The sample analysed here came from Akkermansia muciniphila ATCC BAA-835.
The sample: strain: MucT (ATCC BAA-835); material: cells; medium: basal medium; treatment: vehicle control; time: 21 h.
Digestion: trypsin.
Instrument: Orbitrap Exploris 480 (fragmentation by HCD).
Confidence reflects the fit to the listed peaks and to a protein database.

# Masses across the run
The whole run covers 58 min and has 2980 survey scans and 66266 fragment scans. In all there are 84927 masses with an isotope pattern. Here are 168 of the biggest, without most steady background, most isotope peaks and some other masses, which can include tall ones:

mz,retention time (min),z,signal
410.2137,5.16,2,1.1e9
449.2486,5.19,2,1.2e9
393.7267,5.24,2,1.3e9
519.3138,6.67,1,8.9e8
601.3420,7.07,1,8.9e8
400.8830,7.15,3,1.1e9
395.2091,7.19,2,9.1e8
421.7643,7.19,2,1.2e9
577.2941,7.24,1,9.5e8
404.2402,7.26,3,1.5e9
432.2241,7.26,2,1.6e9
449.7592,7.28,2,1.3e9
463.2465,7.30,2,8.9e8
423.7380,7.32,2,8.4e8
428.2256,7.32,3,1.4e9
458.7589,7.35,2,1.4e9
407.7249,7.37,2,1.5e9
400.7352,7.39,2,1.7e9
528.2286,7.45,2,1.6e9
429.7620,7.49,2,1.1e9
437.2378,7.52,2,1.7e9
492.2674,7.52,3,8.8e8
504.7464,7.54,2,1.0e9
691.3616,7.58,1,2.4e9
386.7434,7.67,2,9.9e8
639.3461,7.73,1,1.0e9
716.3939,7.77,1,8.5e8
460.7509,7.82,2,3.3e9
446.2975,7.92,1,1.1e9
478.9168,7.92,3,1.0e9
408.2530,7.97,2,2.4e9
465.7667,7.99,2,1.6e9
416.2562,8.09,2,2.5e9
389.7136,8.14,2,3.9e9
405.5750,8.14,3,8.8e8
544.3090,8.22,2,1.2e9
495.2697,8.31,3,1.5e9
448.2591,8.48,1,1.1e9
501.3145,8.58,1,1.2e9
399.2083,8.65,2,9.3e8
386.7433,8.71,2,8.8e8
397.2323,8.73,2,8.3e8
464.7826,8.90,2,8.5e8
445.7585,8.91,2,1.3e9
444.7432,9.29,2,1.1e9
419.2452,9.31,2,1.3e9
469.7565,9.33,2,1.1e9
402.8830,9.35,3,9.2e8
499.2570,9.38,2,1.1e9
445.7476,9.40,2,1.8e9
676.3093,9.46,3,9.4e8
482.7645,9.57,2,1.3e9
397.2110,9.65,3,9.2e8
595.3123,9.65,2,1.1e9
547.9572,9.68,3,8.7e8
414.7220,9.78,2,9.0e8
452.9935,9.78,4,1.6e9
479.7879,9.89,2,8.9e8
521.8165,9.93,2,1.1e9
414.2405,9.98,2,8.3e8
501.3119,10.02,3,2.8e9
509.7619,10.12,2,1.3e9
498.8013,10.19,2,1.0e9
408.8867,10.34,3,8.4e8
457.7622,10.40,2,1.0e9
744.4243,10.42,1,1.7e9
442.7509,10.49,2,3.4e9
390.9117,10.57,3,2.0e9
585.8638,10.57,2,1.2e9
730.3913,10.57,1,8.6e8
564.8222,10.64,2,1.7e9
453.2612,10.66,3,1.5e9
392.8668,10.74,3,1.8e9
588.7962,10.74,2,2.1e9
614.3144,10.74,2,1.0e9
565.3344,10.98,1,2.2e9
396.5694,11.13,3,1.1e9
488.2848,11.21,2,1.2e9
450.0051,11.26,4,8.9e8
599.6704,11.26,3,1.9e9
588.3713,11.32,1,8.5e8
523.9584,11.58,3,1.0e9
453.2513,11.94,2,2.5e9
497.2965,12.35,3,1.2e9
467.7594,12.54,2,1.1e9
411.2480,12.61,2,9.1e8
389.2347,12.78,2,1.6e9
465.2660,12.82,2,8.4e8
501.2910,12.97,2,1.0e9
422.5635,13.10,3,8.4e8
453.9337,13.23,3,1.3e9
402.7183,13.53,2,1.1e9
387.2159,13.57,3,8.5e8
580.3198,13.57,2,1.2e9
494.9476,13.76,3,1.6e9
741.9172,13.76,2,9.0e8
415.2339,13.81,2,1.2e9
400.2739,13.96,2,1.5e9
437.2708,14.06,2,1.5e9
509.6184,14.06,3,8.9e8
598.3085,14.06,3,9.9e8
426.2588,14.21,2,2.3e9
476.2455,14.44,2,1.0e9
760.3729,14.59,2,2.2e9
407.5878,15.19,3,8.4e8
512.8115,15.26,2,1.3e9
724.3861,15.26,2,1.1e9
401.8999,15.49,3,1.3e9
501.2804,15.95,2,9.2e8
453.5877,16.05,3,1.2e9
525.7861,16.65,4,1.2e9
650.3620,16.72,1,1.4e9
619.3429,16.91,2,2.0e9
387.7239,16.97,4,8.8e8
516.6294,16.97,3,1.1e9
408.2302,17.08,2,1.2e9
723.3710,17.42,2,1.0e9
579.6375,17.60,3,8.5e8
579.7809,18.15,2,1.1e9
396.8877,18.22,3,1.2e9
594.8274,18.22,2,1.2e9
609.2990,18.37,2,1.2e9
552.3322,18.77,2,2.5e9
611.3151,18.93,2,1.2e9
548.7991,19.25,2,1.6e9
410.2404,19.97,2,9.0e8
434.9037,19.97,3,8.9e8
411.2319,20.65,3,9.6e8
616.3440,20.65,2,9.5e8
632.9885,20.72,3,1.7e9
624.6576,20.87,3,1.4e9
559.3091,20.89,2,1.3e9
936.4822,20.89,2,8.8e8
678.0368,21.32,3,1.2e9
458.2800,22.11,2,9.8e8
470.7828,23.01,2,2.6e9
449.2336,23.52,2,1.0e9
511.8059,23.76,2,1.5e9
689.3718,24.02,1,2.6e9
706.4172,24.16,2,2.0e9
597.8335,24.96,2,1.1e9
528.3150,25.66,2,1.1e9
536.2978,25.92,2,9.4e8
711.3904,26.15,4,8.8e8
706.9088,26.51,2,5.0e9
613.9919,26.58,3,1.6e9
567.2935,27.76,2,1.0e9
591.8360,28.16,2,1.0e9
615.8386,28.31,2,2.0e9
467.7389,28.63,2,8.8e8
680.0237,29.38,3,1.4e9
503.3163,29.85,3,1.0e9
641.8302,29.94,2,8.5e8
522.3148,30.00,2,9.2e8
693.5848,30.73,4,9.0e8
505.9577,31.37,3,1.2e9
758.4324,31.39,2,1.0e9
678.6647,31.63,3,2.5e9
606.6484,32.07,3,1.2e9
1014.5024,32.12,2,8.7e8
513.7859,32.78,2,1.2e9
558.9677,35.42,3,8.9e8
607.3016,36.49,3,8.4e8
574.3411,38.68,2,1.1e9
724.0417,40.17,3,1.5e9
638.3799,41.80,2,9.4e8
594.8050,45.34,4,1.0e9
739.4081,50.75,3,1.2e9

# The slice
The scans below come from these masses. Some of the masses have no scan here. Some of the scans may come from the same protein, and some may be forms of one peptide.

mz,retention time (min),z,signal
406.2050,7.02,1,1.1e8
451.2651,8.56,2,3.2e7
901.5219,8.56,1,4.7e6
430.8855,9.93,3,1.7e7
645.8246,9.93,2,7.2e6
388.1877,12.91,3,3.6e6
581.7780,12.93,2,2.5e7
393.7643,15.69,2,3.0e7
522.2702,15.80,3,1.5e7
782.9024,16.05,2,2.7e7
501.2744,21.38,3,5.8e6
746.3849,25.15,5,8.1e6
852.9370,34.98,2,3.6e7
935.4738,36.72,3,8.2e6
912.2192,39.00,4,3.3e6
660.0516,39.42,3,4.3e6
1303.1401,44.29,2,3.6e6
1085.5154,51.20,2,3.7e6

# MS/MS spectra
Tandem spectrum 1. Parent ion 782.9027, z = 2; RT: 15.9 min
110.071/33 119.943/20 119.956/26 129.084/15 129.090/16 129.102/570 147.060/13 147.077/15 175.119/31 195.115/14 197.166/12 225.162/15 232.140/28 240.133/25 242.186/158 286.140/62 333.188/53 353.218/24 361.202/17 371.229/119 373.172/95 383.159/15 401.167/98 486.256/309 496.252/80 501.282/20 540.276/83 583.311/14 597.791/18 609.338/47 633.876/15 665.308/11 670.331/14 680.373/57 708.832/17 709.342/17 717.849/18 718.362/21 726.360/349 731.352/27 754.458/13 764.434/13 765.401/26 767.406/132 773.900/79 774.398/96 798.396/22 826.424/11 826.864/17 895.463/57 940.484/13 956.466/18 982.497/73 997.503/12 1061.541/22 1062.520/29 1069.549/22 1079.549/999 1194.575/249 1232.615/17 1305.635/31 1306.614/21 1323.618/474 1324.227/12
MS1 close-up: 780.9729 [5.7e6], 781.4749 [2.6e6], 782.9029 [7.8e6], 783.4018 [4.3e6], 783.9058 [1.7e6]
Match: IKEDPSQSALYTGR [very strong]
Assignments: 175.119 (y1); 225.162 (b2-NH3); 232.140 (y2); 242.186 (b2); 333.188 (y3); 353.218 (b3-H2O); 371.229 (b3); 373.172 (int KED); 486.256 (b4); 496.252 (y4); 540.276 (y10++); 583.311 (b5); 597.791 (y11++); 609.338 (y5); 680.373 (y6); 717.849 (y13-NH3++); 726.360 (y13++); 767.406 (y7); 773.900 (precursor-H2O++); 774.398 (precursor-H2O++ M+1); 798.396 (b7); 895.463 (y8); 956.466 (b9); 982.497 (y9); 1061.541 (y10-H2O); 1062.520 (y10-NH3); 1069.549 (b10); 1079.549 (y10); 1194.575 (y11); 1232.615 (b11); 1323.618 (y12)

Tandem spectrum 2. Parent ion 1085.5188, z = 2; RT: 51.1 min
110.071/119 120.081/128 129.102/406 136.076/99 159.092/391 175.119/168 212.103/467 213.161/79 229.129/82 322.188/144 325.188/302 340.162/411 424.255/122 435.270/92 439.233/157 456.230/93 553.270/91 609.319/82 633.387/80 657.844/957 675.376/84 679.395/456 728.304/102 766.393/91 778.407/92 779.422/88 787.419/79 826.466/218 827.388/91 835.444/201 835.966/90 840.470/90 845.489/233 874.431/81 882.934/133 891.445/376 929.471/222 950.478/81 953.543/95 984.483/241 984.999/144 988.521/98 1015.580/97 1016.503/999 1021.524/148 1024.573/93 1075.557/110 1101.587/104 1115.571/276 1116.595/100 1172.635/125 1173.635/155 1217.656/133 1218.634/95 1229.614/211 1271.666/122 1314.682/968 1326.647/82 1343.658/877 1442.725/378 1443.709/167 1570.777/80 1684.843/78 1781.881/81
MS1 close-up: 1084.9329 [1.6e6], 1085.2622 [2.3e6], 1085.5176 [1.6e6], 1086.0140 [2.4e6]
Match: SDWPNQVNNVSCFPFIFR [very strong]
Assignments: 120.081 (imm(F)); 159.092 (imm(W)); 175.119 (y1); 212.103 (int PN); 322.188 (y2); 340.162 (int PNQ); 435.270 (y3); 439.233 (int PNQV); 553.270 (int PNQVN); 679.395 (y5); 728.304 (b6); 826.466 (y6); 882.934 (y15-NH3++); 891.445 (y15++); 929.471 (y7); 984.483 (y16++); 1016.503 (y8); 1115.571 (y9); 1229.614 (y10); 1343.658 (y11); 1442.725 (y12); 1570.777 (y13); 1781.881 (y15)

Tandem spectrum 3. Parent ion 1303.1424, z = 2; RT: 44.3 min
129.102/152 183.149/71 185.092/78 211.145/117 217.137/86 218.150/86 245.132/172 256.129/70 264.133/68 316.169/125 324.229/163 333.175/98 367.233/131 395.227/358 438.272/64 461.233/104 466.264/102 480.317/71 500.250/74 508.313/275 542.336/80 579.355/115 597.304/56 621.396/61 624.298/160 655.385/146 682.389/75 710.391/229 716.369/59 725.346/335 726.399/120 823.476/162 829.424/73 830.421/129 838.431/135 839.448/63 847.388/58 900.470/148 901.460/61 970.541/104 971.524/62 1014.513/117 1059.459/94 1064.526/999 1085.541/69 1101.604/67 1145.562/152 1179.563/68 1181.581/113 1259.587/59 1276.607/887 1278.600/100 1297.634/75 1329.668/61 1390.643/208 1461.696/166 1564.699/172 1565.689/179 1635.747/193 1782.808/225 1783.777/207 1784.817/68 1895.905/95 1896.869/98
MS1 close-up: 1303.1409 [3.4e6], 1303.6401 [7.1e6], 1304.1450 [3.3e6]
Match: LMAPSPIIFACANPDPEITYQDAK [very strong]
Assignments: 129.102 (y1-H2O); 183.149 (int PI-CO); 185.092 (int PS); 211.145 (int PI); 217.137 (a2); 218.150 (y2); 245.132 (b2); 256.129 (int APS); 316.169 (b3); 324.229 (int PII); 333.175 (y3); 395.227 (int PSPI); 461.233 (y4); 500.250 (b5); 508.313 (int PSPII); 542.336 (int PIIFA); 597.304 (b6); 624.298 (y5); 655.385 (int PSPIIF); 710.391 (b7); 725.346 (y6); 823.476 (b8); 838.431 (y7); 970.541 (b9); 1064.526 (y9); 1145.562 (y21++); 1179.563 (y10); 1259.587 (y11-NH3); 1276.607 (y11); 1329.668 (b13); 1390.643 (y12); 1461.696 (y13); 1564.699 (y14); 1635.747 (y15); 1782.808 (y16); 1895.905 (y17)

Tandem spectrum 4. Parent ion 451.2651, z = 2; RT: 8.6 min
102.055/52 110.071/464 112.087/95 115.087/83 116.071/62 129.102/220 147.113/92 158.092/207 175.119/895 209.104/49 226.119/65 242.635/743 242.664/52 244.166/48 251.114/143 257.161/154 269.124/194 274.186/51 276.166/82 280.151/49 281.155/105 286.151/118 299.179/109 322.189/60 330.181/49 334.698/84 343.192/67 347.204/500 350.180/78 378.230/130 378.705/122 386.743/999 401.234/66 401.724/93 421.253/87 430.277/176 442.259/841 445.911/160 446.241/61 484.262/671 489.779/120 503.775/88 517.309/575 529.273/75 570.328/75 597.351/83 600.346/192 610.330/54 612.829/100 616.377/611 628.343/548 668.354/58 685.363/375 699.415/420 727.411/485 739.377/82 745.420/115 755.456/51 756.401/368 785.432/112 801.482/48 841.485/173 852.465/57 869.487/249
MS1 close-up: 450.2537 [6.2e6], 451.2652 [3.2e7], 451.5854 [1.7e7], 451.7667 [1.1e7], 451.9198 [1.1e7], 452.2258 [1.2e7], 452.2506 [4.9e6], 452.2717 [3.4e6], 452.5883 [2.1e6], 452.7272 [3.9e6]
Match: ERVSGVVR [very strong]
Assignments: 102.055 (a1); 112.087 (imm(R-NH3)); 158.092 (y1-NH3); 175.119 (y1); 257.161 (y2-NH3); 269.124 (b2-NH3); 274.186 (y2); 286.151 (b2); 378.230 (y7-NH3++); 386.743 (y7++); 430.277 (y4); 442.259 (precursor-H2O++); 517.309 (y5); 529.273 (b5); 600.346 (a6); 610.330 (b6-H2O); 616.377 (y6); 628.343 (b6); 699.415 (a7); 727.411 (b7); 755.456 (y7-NH3)

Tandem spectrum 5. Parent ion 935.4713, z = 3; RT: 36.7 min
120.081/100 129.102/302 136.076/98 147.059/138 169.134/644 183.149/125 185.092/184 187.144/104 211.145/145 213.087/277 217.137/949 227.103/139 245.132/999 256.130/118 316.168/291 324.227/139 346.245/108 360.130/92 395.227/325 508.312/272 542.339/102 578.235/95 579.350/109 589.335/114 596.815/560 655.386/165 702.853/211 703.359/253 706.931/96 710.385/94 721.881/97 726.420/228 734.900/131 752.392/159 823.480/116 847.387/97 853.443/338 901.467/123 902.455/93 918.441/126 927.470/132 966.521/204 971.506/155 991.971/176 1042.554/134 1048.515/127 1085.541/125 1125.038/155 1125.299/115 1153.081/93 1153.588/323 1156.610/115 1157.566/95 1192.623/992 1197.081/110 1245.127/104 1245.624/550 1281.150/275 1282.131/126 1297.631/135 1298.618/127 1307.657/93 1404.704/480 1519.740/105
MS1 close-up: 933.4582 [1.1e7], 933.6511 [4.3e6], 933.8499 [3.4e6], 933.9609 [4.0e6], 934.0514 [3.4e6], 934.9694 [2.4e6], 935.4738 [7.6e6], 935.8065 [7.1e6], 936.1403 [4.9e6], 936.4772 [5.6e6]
Relative to scan 3, this peptide measures about 199.12 Da heavier. Recurring here: scan 3's b2, b3, b7 and b8. Shifted by that mass, divided by the ion's charge: that scan's y21++ to 1245.127 (y22++ here).
Match: LMAPSPIIFAC[+71.0371]ANPDPEITYQDAKK [moderate]
Assignments: 120.081 (imm(F)); 129.102 (y1-H2O); 136.076 (imm(Y)); 183.149 (int PI-CO); 185.092 (int PS); 211.145 (int PI); 213.087 (int PD); 217.137 (a2); 227.103 (int PE); 245.132 (b2); 256.130 (int APS); 316.168 (b3); 324.227 (int PII); 346.245 (y3); 395.227 (int PSPI); 508.312 (int PSPII); 589.335 (y5); 596.815 (y10++); 655.386 (int PSPIIF); 702.853 (y12++); 703.359 (y12++ M+1); 710.385 (b7); 752.392 (y6); 823.480 (b8); 853.443 (y7); 966.521 (y8); 1153.081 (y20++); 1192.623 (y10); 1245.127 (y22++); 1307.657 (y11); 1404.704 (y12)

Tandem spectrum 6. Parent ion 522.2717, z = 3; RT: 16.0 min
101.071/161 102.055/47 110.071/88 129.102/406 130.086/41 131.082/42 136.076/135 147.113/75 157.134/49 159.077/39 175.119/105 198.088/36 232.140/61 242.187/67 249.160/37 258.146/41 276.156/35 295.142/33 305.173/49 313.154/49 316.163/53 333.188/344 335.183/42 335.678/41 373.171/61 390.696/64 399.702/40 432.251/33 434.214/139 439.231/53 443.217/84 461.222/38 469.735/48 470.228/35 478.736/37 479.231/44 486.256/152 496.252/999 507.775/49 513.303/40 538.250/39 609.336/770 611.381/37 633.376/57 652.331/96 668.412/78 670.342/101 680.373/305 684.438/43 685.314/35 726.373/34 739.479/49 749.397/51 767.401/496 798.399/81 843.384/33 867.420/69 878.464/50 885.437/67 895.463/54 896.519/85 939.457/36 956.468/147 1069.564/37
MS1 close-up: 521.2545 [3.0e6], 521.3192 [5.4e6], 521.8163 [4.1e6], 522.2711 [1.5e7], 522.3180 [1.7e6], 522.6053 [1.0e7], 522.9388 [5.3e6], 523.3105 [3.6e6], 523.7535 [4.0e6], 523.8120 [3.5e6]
Same neutral mass as scan 1, in a different charge state and at about the same time. Recurring here: that scan's y1, y2, y3, y4, y5, y6, y7 and y8.
Match: IKEDPSQSALYTGR [very strong]
Assignments: 101.071 (imm(Q)); 102.055 (imm(E)); 131.082 (int SA-CO); 136.076 (imm(Y)); 159.077 (int SA); 175.119 (y1); 232.140 (y2); 242.187 (b2); 258.146 (int KE); 305.173 (y5++); 316.163 (y3-NH3); 333.188 (y3); 335.678 (b6++); 373.171 (int KED); 390.696 (b7-H2O++); 399.702 (b7++); 434.214 (b8-H2O++); 439.231 (y8-H2O++); 443.217 (b8++); 469.735 (b9-H2O++); 470.228 (b9-NH3++); 478.736 (b9++); 486.256 (b4); 496.252 (y4); 609.336 (y5); 652.331 (b6-H2O); 670.342 (b6); 680.373 (y6); 749.397 (y7-H2O); 767.401 (y7); 798.399 (b7); 867.420 (b8-H2O); 885.437 (b8); 895.463 (y8); 956.468 (b9)

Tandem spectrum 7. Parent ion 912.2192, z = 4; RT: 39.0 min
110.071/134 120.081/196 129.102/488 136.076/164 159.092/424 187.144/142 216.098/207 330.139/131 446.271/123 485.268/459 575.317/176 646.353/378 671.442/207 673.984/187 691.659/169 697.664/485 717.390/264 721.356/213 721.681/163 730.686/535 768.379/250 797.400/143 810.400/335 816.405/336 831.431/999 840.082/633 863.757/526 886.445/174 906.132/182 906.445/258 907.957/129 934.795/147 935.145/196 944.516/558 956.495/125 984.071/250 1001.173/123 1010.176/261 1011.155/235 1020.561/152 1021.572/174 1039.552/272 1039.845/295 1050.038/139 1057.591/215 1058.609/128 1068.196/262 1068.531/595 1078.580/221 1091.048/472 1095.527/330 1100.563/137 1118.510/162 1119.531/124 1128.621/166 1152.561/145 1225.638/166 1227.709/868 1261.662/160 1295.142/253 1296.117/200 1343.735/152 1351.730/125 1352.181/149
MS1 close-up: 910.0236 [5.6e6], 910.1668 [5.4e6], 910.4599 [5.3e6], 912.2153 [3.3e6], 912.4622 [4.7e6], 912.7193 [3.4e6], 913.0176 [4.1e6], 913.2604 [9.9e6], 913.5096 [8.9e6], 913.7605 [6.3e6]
Match: LREEMNIPVFHDDQHGTAVISGAALLNAAELTGR [strong]
Assignments: 110.071 (imm(H)); 120.081 (imm(F)); 216.098 (int SGA); 446.271 (y4); 575.317 (y5); 646.353 (y6); 673.984 (b17+++); 697.664 (b18+++); 717.390 (y7); 730.686 (b19+++); 768.379 (b20+++); 797.400 (b21+++); 816.405 (b22+++); 831.431 (y8); 840.082 (b23+++); 863.757 (b24+++); 886.445 (b7); 907.957 (precursor-NH3++++); 944.516 (y9); 1057.591 (y10); 1095.527 (b19++); 1128.621 (y11); 1295.142 (b24++); 1343.735 (y14)

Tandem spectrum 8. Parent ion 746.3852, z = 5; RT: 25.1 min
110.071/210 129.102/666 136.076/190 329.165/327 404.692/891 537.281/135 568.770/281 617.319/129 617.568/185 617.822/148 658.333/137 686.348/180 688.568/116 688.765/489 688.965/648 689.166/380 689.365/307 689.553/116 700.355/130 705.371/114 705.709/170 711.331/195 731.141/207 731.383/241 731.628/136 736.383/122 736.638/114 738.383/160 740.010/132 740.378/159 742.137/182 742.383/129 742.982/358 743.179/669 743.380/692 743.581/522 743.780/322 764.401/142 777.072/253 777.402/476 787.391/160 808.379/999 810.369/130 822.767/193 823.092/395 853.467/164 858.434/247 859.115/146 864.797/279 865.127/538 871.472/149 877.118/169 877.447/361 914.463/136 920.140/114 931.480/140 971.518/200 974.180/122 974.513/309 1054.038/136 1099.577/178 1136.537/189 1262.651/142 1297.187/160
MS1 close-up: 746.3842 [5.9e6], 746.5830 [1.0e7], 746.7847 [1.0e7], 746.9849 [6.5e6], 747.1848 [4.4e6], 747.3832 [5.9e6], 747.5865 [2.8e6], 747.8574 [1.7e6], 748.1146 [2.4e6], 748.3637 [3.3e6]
Match: SSDIRLDALQYHSQPRPGKVETLPCKPC[+71.0371]FSQR [weak]
Assignments: 110.071 (imm(H)); 136.076 (imm(Y)); 329.165 (int PCK); 404.692 (y6++); 537.281 (y4); 568.770 (y9++); 688.568 (y29^5); 700.355 (b12++); 705.371 (y18+++); 705.709 (y18+++ M+1); 711.331 (y5); 742.982 (precursor-NH3^5); 743.179 (precursor-NH3^5 M+1); 743.380 (precursor-NH3^5 M+2); 743.581 (precursor-NH3^5 M+3); 777.072 (y20+++); 777.402 (y20+++ M+1); 787.391 (b7); 808.379 (y6); 822.767 (y21+++); 858.434 (b8); 864.797 (b23+++); 865.127 (b23+++ M+1); 877.118 (y22+++); 877.447 (y22+++ M+1); 931.480 (b25+++); 971.518 (b9); 974.180 (b26+++); 974.513 (b26+++ M+1); 1099.577 (b10); 1136.537 (y9); 1262.651 (b11)

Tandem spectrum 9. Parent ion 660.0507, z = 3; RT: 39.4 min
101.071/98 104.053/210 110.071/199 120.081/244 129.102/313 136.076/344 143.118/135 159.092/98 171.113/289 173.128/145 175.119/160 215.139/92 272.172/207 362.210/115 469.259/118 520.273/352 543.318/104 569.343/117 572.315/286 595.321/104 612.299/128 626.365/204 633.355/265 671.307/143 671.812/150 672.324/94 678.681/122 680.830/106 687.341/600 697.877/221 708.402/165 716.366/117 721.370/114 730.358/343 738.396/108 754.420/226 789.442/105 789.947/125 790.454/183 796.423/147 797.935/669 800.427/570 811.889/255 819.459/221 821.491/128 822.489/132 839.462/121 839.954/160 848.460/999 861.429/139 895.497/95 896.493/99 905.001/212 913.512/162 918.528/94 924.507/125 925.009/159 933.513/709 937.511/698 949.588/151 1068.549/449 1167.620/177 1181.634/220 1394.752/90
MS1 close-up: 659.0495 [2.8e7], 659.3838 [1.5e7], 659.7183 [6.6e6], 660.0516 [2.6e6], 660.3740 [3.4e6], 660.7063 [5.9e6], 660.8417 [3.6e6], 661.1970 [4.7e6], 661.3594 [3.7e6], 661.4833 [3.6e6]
Match: no peptide assigned

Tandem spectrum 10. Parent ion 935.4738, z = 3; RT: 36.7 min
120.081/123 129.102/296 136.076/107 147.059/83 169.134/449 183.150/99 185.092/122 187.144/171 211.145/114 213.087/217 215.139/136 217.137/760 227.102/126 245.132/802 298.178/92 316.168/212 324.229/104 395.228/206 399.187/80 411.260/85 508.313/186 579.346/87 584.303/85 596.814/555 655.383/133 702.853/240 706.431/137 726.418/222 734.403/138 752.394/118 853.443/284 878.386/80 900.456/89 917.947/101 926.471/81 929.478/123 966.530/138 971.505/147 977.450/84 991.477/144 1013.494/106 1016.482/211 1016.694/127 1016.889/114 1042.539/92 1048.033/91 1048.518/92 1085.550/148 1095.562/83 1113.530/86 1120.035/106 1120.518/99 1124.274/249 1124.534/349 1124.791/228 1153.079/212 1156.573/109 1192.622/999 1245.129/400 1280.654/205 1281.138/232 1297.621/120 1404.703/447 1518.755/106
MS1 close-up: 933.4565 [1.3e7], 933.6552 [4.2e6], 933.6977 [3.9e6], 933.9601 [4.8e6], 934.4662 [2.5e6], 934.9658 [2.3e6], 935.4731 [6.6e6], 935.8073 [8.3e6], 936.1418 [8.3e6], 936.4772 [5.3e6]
Against scan 3, this peptide measures about 199.13 Da heavier. The peaks in common include that scan's b2 and b3. Moved by the same mass, divided by the ion's charge: scan 3's y21++ to 1245.129 (y22++ here).
Match: LMAPSPIIFAC[+71.0371]ANPDPEITYQDAKK [moderate]
Assignments: 120.081 (imm(F)); 129.102 (y1-H2O); 136.076 (imm(Y)); 183.150 (int PI-CO); 185.092 (int PS); 187.144 (int IT-CO); 211.145 (int PI); 213.087 (int PD); 215.139 (int IT); 217.137 (a2); 227.102 (int PE); 245.132 (b2); 298.178 (int SPI); 316.168 (b3); 324.229 (int PII); 395.228 (int PSPI); 411.260 (int SPII); 508.313 (int PSPII); 596.814 (y10++); 655.383 (int PSPIIF); 702.853 (y12++); 752.394 (y6); 853.443 (y7); 917.947 (y16++); 929.478 (precursor-H2O+++); 966.530 (y8); 991.477 (y17++); 1095.562 (y9); 1153.079 (y20++); 1192.622 (y10); 1245.129 (y22++); 1280.654 (y23++); 1404.703 (y12); 1518.755 (y13)

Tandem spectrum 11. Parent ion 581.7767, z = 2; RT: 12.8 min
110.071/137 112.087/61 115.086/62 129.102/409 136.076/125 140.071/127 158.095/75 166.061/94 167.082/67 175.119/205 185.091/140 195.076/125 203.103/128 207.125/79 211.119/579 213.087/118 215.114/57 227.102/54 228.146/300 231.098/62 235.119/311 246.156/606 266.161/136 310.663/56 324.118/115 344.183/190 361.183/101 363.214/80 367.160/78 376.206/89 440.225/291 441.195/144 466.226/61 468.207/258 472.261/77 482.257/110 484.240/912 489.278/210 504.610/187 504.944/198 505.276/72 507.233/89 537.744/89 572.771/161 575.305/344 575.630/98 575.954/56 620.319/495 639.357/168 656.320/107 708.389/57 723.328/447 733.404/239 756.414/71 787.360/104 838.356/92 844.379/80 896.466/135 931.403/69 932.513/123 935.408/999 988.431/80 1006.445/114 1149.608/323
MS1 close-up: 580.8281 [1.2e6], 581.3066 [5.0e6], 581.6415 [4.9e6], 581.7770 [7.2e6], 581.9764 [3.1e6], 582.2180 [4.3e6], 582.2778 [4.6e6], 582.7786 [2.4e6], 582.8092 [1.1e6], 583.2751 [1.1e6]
Match: ARPDCIMGSGR [very strong]
Assignments: 112.087 (imm(R-NH3)); 158.095 (y1-NH3); 175.119 (y1); 211.119 (b2-NH3); 215.114 (y2-NH3); 228.146 (b2); 310.663 (y6++); 440.225 (b4); 468.207 (y9++); 507.233 (y5); 537.744 (y10-NH3++); 572.771 (precursor-H2O++); 620.319 (y6); 656.320 (b6); 723.328 (y7); 787.360 (b7); 838.356 (y8); 844.379 (b8); 935.408 (y9); 988.431 (b10)

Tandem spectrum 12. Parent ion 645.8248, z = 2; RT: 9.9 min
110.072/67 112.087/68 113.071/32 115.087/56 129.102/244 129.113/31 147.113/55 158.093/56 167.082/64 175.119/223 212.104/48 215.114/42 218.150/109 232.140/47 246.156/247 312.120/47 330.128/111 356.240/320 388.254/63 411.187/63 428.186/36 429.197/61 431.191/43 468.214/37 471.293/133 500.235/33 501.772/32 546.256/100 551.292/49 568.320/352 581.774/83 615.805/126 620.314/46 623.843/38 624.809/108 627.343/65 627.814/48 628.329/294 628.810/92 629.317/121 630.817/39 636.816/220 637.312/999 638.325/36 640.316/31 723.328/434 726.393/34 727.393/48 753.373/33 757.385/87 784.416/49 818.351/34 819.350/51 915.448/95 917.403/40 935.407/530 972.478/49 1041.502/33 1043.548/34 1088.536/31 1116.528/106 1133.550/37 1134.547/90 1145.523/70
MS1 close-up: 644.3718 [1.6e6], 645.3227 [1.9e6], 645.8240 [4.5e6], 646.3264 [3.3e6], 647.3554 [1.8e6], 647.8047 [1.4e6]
Against scan 11, this peptide measures about 128.10 Da heavier. The peaks in common include scan 11's y1, y6, y7 and y9. Moved by the same mass: scan 11's b2 to 356.240 (b3 here), b4 to 568.320 (b5 here), b6 to 784.416 (b7 here), b7 to 915.448 (b8 here), b8 to 972.478 (b9 here).
Match: KARPDCIMGSGR [very strong]
Assignments: 112.087 (imm(R-NH3)); 129.113 (imm(R)); 158.093 (y1-NH3); 175.119 (y1); 215.114 (y2-NH3); 232.140 (y2); 356.240 (b3); 546.256 (y10++); 551.292 (b5-NH3); 568.320 (b5); 581.774 (y11++); 620.314 (y6); 636.816 (precursor-H2O++); 637.312 (precursor-NH3++); 723.328 (y7); 784.416 (b7); 915.448 (b8); 917.403 (y9-H2O); 935.407 (y9); 972.478 (b9); 1041.502 (b10-H2O); 1088.536 (a11); 1116.528 (b11); 1145.523 (y11-NH3)

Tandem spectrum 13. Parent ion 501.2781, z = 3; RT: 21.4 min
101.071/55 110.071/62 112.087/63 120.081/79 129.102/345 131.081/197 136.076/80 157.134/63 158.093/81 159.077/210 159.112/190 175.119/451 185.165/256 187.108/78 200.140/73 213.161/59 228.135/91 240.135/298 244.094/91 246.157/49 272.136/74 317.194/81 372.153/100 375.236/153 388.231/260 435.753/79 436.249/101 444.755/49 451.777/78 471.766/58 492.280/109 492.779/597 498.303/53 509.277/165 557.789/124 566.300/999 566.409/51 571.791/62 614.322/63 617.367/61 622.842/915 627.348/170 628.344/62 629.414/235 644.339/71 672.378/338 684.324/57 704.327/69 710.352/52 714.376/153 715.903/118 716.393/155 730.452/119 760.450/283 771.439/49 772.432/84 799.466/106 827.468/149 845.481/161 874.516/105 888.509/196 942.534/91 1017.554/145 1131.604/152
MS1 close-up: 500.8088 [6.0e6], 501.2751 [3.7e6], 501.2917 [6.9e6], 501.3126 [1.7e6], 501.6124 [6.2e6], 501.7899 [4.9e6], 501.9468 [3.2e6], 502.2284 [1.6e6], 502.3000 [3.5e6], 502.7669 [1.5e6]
Match: ASVINEQMKIAAAR [very strong]
Assignments: 101.071 (imm(Q)); 112.087 (imm(R-NH3)); 131.081 (a2); 158.093 (y1-NH3); 159.077 (b2); 159.112 (int SV-CO); 175.119 (y1); 185.165 (int VI-CO); 187.108 (int SV); 200.140 (int IN-CO); 213.161 (int VI); 228.135 (int IN); 240.135 (b3-H2O); 244.094 (int NE); 246.157 (y2); 317.194 (y3); 372.153 (int NEQ); 388.231 (y4); 436.249 (y8-NH3++); 444.755 (y8++); 509.277 (y9++); 566.300 (y10++); 614.322 (b6); 622.842 (y11++); 629.414 (y6); 672.378 (y12++); 715.903 (y13++); 760.450 (y7); 888.509 (y8); 1017.554 (y9); 1131.604 (y10)
Probably co-isolated: RDLIESIR [z=2] - 272.136 (b2); 375.236 (y3); 498.303 (b4); 617.367 (y5); 627.348 (b5); 714.376 (b6); 730.452 (y6); 827.468 (b7)

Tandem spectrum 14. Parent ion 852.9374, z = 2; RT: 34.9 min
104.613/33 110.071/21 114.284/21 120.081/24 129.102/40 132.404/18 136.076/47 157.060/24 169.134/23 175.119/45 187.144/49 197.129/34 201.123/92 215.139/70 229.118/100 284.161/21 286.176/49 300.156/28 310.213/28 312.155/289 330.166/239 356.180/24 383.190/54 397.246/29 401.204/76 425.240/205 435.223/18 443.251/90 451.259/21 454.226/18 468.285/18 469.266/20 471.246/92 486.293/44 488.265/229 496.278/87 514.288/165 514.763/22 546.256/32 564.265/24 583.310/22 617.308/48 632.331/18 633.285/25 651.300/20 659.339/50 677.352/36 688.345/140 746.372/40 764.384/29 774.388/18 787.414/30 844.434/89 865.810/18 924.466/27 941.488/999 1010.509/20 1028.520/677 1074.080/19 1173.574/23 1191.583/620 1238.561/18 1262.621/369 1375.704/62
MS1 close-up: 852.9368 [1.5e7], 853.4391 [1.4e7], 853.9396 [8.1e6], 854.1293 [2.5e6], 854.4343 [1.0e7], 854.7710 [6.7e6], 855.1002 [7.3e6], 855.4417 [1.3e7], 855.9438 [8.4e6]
Match: DLTLAYSPGVAEPCLR [very strong]
Assignments: 136.076 (imm(Y)); 175.119 (y1); 187.144 (int LT-CO); 197.129 (int LT-H2O); 201.123 (a2); 215.139 (int LT); 229.118 (b2); 286.176 (int TLA); 300.156 (int VAE); 312.155 (b3-H2O); 330.166 (b3); 425.240 (b4-H2O); 435.223 (int LAYS); 443.251 (b4); 471.246 (y9++); 486.293 (a5); 488.265 (y4); 496.278 (b5-H2O); 514.288 (b5); 514.763 (y10++); 617.308 (y5); 659.339 (b6-H2O); 677.352 (b6); 688.345 (y6); 746.372 (b7-H2O); 764.384 (b7); 787.414 (y7); 844.434 (y8); 924.466 (y9-NH3); 941.488 (y9); 1010.509 (y10-H2O); 1028.520 (y10); 1173.574 (y11-H2O); 1191.583 (y11); 1262.621 (y12); 1375.704 (y13)

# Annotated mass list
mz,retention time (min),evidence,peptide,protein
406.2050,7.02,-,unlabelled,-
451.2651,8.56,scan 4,ERVSGVVR,Malate dehydrogenase (Oxaloacetate-decarboxylating) (NADP(+)) (B2UPN7)
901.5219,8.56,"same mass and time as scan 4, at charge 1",ERVSGVVR,Malate dehydrogenase (Oxaloacetate-decarboxylating) (NADP(+)) (B2UPN7)
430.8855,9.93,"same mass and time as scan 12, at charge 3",KARPDCIMGSGR,Malate dehydrogenase (Oxaloacetate-decarboxylating) (NADP(+)) (B2UPN7)
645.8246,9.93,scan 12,KARPDCIMGSGR,Malate dehydrogenase (Oxaloacetate-decarboxylating) (NADP(+)) (B2UPN7)
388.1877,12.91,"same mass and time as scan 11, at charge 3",ARPDCIMGSGR,Malate dehydrogenase (Oxaloacetate-decarboxylating) (NADP(+)) (B2UPN7)
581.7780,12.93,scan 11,ARPDCIMGSGR,Malate dehydrogenase (Oxaloacetate-decarboxylating) (NADP(+)) (B2UPN7)
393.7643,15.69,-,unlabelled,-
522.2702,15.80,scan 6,IKEDPSQSALYTGR,Malate dehydrogenase (Oxaloacetate-decarboxylating) (NADP(+)) (B2UPN7)
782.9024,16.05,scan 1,IKEDPSQSALYTGR,Malate dehydrogenase (Oxaloacetate-decarboxylating) (NADP(+)) (B2UPN7)
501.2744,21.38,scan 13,ASVINEQMKIAAAR,Malate dehydrogenase (Oxaloacetate-decarboxylating) (NADP(+)) (B2UPN7)
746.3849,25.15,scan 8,SSDIRLDALQYHSQPRPGKVETLPCKPC[+71.0371]FSQR (only a guess),"Malate dehydrogenase (Oxaloacetate-decarboxylating) (NADP(+)) (B2UPN7), if the peptide is right"
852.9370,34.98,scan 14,DLTLAYSPGVAEPCLR,Malate dehydrogenase (Oxaloacetate-decarboxylating) (NADP(+)) (B2UPN7)
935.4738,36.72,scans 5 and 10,LMAPSPIIFAC[+71.0371]ANPDPEITYQDAKK (uncertain),"Malate dehydrogenase (Oxaloacetate-decarboxylating) (NADP(+)) (B2UPN7), if the peptide is right"
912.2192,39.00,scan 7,LREEMNIPVFHDDQHGTAVISGAALLNAAELTGR,Malate dehydrogenase (Oxaloacetate-decarboxylating) (NADP(+)) (B2UPN7)
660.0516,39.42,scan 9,unlabelled,-
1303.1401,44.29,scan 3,LMAPSPIIFACANPDPEITYQDAK,Malate dehydrogenase (Oxaloacetate-decarboxylating) (NADP(+)) (B2UPN7)
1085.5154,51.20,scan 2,SDWPNQVNNVSCFPFIFR,Malate dehydrogenase (Oxaloacetate-decarboxylating) (NADP(+)) (B2UPN7)

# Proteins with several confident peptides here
- Scans 1, 2, 3, 4, 6, 7, 11, 12, 13 and 14: 9 peptides of Malate dehydrogenase (Oxaloacetate-decarboxylating) (NADP(+)) (Amuc_2106, B2UPN7). These scans cover residues 34-63, 150-183, 273-326, 333-346 and 426-433 of its 436 residues. Scans 5, 8 and 10 may belong here too.